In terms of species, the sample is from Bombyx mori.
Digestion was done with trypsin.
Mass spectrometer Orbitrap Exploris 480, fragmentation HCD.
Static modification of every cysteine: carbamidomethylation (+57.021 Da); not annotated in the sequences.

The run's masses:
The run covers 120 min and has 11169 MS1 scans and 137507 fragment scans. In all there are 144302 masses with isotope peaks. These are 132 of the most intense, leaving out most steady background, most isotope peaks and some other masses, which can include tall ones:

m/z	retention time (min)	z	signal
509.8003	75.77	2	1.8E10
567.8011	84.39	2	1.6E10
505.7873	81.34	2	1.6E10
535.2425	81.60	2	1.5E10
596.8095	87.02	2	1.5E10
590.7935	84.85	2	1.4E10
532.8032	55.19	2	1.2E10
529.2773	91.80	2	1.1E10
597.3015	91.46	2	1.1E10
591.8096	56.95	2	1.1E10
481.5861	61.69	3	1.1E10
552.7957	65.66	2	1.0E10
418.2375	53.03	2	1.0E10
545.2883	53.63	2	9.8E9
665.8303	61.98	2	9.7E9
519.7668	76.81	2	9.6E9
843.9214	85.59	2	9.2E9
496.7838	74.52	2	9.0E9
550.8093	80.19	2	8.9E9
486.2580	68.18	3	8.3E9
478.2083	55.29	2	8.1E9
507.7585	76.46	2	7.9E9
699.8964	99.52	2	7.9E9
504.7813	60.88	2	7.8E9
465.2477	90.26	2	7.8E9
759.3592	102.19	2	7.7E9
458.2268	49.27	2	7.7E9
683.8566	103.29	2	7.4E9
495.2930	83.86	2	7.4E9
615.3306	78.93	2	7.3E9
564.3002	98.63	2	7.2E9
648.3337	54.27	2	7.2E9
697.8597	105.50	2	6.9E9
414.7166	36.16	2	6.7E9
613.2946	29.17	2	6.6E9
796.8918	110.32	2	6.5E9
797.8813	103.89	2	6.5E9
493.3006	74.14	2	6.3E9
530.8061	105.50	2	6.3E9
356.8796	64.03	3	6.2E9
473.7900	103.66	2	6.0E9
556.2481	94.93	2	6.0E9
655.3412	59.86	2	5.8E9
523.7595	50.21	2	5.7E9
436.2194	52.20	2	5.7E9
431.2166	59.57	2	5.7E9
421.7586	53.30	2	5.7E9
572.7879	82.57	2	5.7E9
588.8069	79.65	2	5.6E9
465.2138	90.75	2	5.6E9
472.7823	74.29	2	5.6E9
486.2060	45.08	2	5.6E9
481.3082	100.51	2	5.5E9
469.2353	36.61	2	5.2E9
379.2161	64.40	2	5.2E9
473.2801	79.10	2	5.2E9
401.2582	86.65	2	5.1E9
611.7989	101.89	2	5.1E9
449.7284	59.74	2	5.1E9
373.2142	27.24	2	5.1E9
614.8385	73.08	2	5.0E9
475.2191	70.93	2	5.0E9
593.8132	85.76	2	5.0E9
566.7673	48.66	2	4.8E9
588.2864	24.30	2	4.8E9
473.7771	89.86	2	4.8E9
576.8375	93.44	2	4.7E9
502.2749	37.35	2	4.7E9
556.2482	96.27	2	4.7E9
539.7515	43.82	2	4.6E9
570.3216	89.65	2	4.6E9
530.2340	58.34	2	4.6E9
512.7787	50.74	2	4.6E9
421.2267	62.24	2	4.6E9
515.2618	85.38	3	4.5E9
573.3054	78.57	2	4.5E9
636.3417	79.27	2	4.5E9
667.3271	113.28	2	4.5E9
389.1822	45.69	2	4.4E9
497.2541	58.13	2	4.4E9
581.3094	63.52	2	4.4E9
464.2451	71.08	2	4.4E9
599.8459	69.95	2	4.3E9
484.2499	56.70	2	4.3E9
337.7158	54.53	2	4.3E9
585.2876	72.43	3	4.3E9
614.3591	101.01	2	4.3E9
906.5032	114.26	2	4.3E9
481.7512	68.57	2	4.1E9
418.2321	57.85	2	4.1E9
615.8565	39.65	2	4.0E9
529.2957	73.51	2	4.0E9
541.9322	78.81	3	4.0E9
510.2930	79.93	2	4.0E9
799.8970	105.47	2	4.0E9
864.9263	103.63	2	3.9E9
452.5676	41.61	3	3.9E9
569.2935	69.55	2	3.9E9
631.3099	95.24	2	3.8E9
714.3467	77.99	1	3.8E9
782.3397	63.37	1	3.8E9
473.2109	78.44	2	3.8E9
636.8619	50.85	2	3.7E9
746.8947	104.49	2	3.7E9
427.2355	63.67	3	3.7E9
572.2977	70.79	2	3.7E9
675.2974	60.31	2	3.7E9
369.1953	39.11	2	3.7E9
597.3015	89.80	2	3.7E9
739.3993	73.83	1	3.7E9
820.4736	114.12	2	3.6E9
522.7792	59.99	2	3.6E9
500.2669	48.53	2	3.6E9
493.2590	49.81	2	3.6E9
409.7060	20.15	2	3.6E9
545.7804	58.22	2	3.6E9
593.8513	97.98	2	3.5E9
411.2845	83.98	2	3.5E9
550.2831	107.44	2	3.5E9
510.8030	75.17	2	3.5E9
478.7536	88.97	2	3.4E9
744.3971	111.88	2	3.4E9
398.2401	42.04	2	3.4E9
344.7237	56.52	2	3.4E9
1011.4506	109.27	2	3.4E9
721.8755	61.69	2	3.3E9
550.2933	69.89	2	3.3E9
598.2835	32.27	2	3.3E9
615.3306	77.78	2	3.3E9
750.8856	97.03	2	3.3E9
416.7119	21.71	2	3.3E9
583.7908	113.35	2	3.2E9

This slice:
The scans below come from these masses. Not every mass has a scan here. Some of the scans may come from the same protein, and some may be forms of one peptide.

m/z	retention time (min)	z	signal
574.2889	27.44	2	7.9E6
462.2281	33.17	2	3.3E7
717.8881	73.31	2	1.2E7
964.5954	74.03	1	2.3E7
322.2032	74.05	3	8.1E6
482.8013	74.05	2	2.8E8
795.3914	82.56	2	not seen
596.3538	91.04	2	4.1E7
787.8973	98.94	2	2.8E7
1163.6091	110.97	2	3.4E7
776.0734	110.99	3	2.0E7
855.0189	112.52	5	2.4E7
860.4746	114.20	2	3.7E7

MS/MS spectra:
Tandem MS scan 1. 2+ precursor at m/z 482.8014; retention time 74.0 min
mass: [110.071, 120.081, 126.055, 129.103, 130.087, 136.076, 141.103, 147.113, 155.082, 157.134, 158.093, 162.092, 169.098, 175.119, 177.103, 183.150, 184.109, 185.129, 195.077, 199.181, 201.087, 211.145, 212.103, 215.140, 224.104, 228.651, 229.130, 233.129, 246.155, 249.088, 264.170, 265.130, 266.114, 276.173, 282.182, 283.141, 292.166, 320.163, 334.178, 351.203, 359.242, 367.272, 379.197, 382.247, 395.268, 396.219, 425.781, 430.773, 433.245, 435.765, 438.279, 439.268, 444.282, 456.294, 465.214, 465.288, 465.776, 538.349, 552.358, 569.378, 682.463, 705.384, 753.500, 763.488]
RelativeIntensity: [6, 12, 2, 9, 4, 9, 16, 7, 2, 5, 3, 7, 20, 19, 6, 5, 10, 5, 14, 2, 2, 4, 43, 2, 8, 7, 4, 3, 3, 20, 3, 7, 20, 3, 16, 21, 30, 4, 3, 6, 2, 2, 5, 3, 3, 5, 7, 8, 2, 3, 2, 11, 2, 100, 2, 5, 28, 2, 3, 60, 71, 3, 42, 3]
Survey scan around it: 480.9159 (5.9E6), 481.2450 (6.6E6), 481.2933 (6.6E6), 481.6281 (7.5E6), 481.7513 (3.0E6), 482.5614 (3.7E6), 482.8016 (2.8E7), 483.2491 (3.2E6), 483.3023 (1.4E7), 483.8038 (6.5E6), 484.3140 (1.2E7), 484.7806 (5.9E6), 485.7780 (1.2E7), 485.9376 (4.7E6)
Likeliest peptide: NPAILPIAR
P(correct): 99%
Protein: Putative cuticle protein (BmorCPH1, C0H6F7)
Fragment assignments: internal PA-CO 141.103, internal AI-CO 157.134, y1-NH3 158.093, internal PA 169.098, y1 175.119, internal LP-CO 183.150, a2 184.109, internal AI 185.129, b2-NH3 195.077, internal LP 211.145, b2 212.103, y4 2+ 228.651, y2-NH3 229.130, y2 246.155, b3-H2O 265.130, b3-NH3 266.114, internal PAI 282.182, b3 283.141, y3 359.242, b4-NH3 379.197, internal PAIL 395.268, y8 2+ 425.781, y4-NH3 439.268, y4 456.294, y5 569.378, y6 682.463, y7 753.500

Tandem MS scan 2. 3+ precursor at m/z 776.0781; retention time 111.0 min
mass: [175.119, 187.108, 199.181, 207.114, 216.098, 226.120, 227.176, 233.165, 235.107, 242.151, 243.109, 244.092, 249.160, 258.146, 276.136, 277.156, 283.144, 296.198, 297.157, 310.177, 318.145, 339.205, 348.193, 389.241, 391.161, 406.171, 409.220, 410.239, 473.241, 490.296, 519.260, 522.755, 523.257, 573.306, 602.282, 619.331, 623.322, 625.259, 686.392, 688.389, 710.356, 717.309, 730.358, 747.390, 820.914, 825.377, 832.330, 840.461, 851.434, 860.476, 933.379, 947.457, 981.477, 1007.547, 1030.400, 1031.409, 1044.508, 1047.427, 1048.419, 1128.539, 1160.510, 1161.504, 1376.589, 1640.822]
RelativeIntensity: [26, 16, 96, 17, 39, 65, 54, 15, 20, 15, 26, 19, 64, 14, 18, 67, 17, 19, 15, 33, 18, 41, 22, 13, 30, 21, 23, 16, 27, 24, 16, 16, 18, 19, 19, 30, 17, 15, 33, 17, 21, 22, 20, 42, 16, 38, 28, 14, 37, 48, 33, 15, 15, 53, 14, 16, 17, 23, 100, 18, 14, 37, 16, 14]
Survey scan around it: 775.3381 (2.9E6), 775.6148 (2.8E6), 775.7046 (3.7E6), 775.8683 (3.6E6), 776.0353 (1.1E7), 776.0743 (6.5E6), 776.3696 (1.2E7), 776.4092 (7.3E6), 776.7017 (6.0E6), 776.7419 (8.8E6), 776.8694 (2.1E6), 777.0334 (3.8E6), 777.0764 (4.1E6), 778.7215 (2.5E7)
Likeliest peptide: YLAPQLPGYSTQFLQETLEK
P(correct): 90%
Protein: Mitochondrial enolase superfamily member 1 (A0A8R1WM62)
Fragment assignments: a2 249.160, y2-H2O 258.146, b2 277.156, internal APQ 297.157, internal PGY 318.145, internal PQL 339.205, b3 348.193, y3 389.241, internal LAPQ 410.239, b5 573.306, y5 619.331, b6 686.392, y6-NH3 730.358, y6 747.390, y14 2+ 820.914, b8 840.461, y7 860.476, y8 1007.547, y14 1640.822

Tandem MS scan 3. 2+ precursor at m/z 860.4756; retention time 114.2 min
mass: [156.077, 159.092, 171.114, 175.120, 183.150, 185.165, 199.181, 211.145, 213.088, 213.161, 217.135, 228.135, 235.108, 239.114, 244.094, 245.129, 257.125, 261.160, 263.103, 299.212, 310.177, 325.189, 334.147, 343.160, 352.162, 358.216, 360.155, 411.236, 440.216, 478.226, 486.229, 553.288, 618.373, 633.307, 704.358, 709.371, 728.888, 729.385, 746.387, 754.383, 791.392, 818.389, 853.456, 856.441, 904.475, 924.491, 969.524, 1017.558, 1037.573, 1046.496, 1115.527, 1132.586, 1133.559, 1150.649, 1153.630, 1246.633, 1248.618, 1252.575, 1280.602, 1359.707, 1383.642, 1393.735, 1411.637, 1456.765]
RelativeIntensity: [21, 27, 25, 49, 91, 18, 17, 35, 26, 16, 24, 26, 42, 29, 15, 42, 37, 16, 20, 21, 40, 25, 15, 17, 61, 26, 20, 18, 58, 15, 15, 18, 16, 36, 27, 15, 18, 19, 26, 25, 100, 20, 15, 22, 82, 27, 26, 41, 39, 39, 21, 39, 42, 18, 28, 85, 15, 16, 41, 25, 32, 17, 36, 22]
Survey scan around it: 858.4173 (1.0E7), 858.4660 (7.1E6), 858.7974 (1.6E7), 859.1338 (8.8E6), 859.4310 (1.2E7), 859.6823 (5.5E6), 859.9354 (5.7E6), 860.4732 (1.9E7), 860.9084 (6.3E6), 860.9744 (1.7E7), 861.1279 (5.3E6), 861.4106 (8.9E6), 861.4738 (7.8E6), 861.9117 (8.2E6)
Likeliest peptide: IGGVNEILAVYLMAEK
P(correct): 90%
Protein: Mitochondrial enolase superfamily member 1 (A0A8R1WM62)
Fragment assignments: b2 171.114, b3 228.135, y4 478.226, y6 754.383, y7 853.456, y8 924.491, y9 1037.573, y10 1150.649, y12 1393.735

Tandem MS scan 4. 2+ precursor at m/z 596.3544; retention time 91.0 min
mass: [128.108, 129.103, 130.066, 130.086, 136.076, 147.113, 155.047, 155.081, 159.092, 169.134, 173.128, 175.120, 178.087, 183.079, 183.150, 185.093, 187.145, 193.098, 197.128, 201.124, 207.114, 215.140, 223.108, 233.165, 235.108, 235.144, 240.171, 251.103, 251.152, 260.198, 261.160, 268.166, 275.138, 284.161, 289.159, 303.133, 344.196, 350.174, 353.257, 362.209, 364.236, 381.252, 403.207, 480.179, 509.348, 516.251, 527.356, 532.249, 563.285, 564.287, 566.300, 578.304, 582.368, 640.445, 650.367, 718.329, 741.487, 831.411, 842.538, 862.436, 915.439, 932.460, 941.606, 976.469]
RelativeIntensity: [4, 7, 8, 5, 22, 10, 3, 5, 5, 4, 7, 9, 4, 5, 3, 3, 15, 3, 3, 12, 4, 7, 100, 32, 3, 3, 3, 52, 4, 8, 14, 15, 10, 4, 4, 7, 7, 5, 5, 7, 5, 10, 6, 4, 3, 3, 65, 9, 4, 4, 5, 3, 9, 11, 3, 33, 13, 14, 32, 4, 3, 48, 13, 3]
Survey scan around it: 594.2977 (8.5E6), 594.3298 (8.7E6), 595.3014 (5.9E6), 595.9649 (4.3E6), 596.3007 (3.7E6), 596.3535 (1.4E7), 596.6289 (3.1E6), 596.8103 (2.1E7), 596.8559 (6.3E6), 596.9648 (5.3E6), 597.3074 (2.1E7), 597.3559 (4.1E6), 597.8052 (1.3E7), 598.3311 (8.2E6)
Likeliest peptide: SYVTTIPGILK
P(correct): 99%
Protein: MARVEL domain-containing protein (A0A8R2AS88)
Fragment assignments: y1-H2O 129.103, y1-NH3 130.086, imm. Y 136.076, y1 147.113, internal PG 155.081, internal VT-CO 173.128, internal TI-CO 187.145, internal TI-H2O 197.128, internal VT 201.124, internal TI 215.140, a2 223.108, b2 251.103, y2 260.198, internal IPG 268.166, b3 350.174, internal IPGI 381.252, y5 527.356, y6 640.445, y7 741.487, y8 842.538, y9 941.606
Another precursor seems to contribute: FITLWENNR/2 at m/z 596.81, with y1 175.120, b2 261.160, b3 362.209, y3 403.207, y4 532.249, y5 718.329, y6 831.411, y7 932.460

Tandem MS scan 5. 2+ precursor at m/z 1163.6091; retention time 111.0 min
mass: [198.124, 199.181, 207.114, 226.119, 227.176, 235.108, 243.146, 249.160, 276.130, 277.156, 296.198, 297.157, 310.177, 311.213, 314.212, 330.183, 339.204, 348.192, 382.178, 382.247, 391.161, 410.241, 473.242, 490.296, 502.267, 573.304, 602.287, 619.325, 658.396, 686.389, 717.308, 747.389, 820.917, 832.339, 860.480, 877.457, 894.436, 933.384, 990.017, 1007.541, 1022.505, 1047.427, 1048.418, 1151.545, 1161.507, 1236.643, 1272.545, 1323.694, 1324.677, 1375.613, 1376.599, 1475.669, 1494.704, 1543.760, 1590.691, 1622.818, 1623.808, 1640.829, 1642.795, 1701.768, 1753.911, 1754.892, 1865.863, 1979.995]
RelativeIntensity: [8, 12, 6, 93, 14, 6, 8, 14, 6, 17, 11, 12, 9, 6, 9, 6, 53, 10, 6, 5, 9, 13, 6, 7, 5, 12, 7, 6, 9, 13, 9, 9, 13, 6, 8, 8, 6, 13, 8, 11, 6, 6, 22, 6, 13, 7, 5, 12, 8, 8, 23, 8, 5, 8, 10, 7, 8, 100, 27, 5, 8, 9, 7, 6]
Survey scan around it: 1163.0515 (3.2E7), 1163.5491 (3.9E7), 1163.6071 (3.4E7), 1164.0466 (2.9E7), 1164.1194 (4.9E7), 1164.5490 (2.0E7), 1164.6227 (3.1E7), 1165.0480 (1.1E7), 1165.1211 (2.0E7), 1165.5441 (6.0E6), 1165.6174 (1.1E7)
Same neutral mass as scan 2, in a different charge state and at about the same time. Shared peaks include scan 2's b5, b6, y5, y6, y7, y8, y14 and y14 2+.
Likeliest peptide: YLAPQLPGYSTQFLQETLEK
P(correct): 99%
Protein: Mitochondrial enolase superfamily member 1 (A0A8R1WM62)
Fragment assignments: a2 249.160, b2 277.156, internal APQ 297.157, b3-H2O 330.183, internal PQL 339.204, b3 348.192, internal LAPQ 410.241, y4 490.296, b5 573.304, y5 619.325, a6 658.396, b6 686.389, y6 747.389, y14 2+ 820.917, y7 860.480, y15 2+ 877.457, y17 2+ 990.017, y8 1007.541, y10 1236.643, y11 1323.694, y13 1543.760, y14-H2O 1622.818, y14-NH3 1623.808, y14 1640.829, y15 1753.911
Another precursor seems to contribute: ILSFFQDVSQLNTDDEYYK/2 at m/z 1163.04, with b2 227.176, y2 310.177, y3 473.242, y4 602.287, y5 717.308, y6 832.339, y7 933.384, y8 1047.427, y11 1375.613

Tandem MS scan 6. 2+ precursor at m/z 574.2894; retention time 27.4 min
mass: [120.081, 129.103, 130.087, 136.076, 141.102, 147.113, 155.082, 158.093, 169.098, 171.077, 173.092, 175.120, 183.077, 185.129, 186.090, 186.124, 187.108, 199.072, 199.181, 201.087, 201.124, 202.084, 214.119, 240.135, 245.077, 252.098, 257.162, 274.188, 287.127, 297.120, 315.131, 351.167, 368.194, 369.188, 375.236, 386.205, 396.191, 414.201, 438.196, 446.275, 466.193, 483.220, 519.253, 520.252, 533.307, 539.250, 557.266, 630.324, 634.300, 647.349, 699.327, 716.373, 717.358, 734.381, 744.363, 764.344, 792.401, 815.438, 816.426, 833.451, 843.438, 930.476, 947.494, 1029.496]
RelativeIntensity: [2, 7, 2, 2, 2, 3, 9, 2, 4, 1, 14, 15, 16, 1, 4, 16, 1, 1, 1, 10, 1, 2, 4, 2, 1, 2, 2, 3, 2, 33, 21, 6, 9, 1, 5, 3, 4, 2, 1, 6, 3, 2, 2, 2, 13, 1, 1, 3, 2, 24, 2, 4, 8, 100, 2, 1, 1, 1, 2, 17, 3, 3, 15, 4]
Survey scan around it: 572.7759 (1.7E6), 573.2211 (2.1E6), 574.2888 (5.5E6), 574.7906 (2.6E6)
Likeliest peptide: EANVSNSATVR
P(correct): 99%
Protein: EF-hand domain-containing protein (A0A8R2AEW1)
Fragment assignments: y1-NH3 158.093, internal VS-H2O 169.098, a2 173.092, y1 175.120, b2-H2O 183.077, internal AN 186.090, internal NV-CO 186.124, internal VS 187.108, b2 201.087, internal TV 201.124, internal SN 202.084, internal NV 214.119, y2-NH3 257.162, y2 274.188, b3-H2O 297.120, b3 315.131, y3 375.236, a4 386.205, b4-H2O 396.191, b4 414.201, y4 446.275, b5-H2O 483.220, y5 533.307, y6-NH3 630.324, y6 647.349, y7-H2O 716.373, y7-NH3 717.358, y7 734.381, y8-H2O 815.438, y8-NH3 816.426, y8 833.451, y9 947.494

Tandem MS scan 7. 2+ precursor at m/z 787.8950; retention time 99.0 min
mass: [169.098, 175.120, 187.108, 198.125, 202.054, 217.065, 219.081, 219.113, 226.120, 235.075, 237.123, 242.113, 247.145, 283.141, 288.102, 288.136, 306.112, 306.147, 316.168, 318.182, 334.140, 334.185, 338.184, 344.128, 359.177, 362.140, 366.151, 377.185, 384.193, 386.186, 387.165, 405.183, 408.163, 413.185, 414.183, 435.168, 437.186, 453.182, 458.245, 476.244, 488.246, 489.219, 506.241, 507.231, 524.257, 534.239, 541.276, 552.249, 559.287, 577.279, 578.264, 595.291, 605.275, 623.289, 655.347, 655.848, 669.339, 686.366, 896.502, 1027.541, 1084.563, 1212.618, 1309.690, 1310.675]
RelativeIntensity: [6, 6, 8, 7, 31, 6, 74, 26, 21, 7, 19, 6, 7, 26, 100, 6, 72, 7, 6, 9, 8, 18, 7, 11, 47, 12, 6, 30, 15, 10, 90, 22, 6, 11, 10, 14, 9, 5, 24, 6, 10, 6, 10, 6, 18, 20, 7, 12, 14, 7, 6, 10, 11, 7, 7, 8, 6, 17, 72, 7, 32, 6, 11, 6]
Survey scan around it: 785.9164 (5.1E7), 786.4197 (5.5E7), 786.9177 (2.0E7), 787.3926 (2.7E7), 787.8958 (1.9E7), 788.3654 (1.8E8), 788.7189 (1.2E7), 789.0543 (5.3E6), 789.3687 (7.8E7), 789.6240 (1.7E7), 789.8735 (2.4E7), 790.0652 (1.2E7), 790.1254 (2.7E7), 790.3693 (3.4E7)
Likeliest peptide: YTPQGMPIPEWVR with an M+1 precursor
P(correct): 99%
Protein: Putative cuticle protein (BmorCPH1, C0H6F7)
Fragment assignments: y1 175.120, a2 237.123, y11 2+ 655.347, y11 2+ isotope 655.848, y5-NH3 669.339, y5 686.366, y7 896.502, y8 1027.541, y9 1084.563, y10 1212.618, y11 1309.690

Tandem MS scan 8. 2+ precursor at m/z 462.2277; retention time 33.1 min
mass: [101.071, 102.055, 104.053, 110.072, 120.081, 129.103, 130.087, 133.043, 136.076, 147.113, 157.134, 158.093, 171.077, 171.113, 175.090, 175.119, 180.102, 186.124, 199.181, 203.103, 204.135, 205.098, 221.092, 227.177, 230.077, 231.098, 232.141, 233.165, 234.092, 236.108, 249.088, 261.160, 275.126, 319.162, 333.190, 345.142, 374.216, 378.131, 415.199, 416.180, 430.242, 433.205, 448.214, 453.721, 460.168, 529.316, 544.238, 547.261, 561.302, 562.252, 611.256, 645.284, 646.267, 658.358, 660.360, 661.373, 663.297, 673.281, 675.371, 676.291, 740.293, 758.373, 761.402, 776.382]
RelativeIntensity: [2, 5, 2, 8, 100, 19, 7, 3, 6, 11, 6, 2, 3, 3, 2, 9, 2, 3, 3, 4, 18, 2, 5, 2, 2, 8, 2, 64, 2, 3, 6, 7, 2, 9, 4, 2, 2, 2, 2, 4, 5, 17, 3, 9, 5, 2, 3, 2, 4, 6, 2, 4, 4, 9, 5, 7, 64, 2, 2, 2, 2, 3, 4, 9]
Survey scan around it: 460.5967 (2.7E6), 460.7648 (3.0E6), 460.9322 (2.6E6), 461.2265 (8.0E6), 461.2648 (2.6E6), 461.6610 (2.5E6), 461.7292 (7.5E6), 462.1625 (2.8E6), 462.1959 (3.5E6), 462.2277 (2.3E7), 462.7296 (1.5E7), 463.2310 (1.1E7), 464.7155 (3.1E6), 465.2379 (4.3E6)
Likeliest peptide: no reliable match

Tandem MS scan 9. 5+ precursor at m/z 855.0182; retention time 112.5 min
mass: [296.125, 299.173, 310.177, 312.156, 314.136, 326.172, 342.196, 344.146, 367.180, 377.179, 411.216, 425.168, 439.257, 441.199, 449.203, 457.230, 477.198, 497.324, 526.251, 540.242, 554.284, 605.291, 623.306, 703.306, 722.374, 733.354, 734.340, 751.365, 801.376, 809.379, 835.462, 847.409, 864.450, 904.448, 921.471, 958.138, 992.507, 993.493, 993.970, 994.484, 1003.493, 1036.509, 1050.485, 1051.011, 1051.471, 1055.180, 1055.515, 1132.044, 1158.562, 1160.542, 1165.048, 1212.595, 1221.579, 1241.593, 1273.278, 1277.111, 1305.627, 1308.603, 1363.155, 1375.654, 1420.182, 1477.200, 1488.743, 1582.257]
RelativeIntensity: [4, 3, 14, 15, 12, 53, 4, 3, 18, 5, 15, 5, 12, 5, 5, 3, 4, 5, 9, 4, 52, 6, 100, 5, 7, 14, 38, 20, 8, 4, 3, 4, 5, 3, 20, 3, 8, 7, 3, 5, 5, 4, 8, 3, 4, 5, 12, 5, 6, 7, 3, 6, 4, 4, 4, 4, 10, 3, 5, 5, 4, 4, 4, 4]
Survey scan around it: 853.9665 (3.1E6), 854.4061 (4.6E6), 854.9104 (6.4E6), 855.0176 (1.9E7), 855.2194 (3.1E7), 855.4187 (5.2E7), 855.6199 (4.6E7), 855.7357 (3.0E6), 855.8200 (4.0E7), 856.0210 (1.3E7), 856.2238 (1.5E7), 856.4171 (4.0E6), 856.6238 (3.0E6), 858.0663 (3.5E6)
Likeliest peptide: SSAAASPMPLPPLNNTVEMYVEPVVEDTAERSTGWETHR with an M+2 precursor
P(correct): 40%
Competing matches: other, 60%
Protein: Tight junction protein ZO-1-like (A0A8R2C8K8), if the peptide is right
Fragment assignments: b8 703.306, y19 3+ 733.354

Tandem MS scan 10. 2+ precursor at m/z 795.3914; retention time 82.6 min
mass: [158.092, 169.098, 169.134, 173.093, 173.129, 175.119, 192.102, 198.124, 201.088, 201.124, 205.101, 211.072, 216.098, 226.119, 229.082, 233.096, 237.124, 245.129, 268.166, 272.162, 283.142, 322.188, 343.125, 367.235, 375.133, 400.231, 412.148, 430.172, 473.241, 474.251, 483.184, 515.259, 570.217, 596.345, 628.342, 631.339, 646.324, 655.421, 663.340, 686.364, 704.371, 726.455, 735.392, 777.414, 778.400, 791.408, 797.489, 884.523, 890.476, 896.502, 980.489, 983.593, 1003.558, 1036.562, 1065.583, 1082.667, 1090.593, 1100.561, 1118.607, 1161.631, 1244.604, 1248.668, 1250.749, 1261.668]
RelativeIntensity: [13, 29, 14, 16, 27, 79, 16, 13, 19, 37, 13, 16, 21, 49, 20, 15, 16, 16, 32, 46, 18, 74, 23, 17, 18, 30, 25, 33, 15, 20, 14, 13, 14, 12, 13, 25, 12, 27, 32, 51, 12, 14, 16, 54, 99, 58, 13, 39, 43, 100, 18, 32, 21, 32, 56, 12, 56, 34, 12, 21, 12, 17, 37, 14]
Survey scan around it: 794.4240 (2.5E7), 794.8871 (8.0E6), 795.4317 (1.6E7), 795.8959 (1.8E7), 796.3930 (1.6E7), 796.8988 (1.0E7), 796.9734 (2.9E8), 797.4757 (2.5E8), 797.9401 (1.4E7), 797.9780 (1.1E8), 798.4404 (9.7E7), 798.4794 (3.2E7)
Likeliest peptide: YTPQGM(+15.99)PIPEWVR
P(correct): 90%
Protein: Putative cuticle protein (BmorCPH1, C0H6F7)
Fragment assignments: y1-NH3 158.092, y1 175.119, a2 237.124, y6 2+ 400.231, y11-CH4SO 2+ 631.339, y11 2+ 663.340, y5 686.364, y7 896.502, y9-CH4SO 1036.562, y9 1100.561, y11-CH4SO 1261.668

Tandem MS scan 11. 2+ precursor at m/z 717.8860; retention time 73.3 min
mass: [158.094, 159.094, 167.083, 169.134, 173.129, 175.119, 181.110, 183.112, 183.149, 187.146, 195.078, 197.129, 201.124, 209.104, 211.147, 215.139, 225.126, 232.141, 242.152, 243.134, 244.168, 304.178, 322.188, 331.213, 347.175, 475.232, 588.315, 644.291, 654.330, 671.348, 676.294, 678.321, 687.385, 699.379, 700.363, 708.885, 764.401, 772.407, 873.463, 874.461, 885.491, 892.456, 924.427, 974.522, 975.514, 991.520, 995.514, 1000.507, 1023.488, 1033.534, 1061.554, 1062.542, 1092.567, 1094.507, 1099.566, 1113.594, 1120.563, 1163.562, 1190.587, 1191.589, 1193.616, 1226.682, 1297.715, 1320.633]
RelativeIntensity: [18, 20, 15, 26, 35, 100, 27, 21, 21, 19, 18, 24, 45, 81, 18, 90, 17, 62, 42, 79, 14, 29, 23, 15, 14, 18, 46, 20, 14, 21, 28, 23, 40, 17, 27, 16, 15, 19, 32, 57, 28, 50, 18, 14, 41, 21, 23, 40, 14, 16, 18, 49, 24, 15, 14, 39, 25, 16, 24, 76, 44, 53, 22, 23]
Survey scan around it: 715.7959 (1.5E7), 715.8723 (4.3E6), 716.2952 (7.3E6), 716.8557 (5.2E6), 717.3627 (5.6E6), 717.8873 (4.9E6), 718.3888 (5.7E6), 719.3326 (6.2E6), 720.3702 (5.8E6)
Likeliest peptide: HALLDITPNAVDR
P(correct): 90%
Protein: Tight junction protein ZO-1-like (A0A8R2C8K8)
Fragment assignments: y1-NH3 158.094, y1 175.119, a2 181.110, b2 209.104, b3-H2O 304.178, b3 322.188, y6-NH3 654.330, y6 671.348, precursor-H2O 2+ 708.885, y7 772.407, y8 885.491, y9 1000.507, y10 1113.594, y11 1226.682, y12 1297.715
Another precursor seems to contribute: IEESTWVLQDGR/2 at m/z 716.86, with y2 232.141, b2 243.134, y5 588.315, y6 687.385, y7 873.463, y10 1190.587

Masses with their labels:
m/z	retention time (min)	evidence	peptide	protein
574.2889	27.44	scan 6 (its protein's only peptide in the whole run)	EANVSNSATVR	EF-hand domain-containing protein (A0A8R2AEW1) (rests on one peptide)
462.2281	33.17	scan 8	unassigned	-
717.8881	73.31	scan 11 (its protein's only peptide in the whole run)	HALLDITPNAVDR	Tight junction protein ZO-1-like (A0A8R2C8K8) (rests on one peptide)
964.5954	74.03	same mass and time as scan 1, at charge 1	NPAILPIAR	BmorCPH1
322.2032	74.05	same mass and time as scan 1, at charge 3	NPAILPIAR	BmorCPH1
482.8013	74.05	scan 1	NPAILPIAR	BmorCPH1
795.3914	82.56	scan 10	YTPQGM(+15.99)PIPEWVR	BmorCPH1
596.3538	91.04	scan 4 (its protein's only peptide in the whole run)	SYVTTIPGILK	MARVEL domain-containing protein (A0A8R2AS88) (rests on one peptide)
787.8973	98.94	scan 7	YTPQGMPIPEWVR with an M+1 precursor	BmorCPH1
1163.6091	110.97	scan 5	YLAPQLPGYSTQFLQETLEK	Mitochondrial enolase superfamily member 1 (A0A8R1WM62)
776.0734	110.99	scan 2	YLAPQLPGYSTQFLQETLEK	Mitochondrial enolase superfamily member 1 (A0A8R1WM62)
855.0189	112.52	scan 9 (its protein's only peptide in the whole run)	SSAAASPMPLPPLNNTVEMYVEPVVEDTAERSTGWETHR with an M+2 precursor (only a guess)	Tight junction protein ZO-1-like (A0A8R2C8K8), if the peptide is right (rests on one peptide)
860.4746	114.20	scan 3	IGGVNEILAVYLMAEK	Mitochondrial enolase superfamily member 1 (A0A8R1WM62)

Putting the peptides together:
- Scans 1, 7 and 10: 2 peptides of Putative cuticle protein (BmorCPH1, C0H6F7). These scans cover residues 43-64 of its 89 residues.
- Scans 2, 3 and 5: 2 peptides of Mitochondrial enolase superfamily member 1 (A0A8R1WM62). These scans cover residues 335-350 and 409-428 of its 457 residues.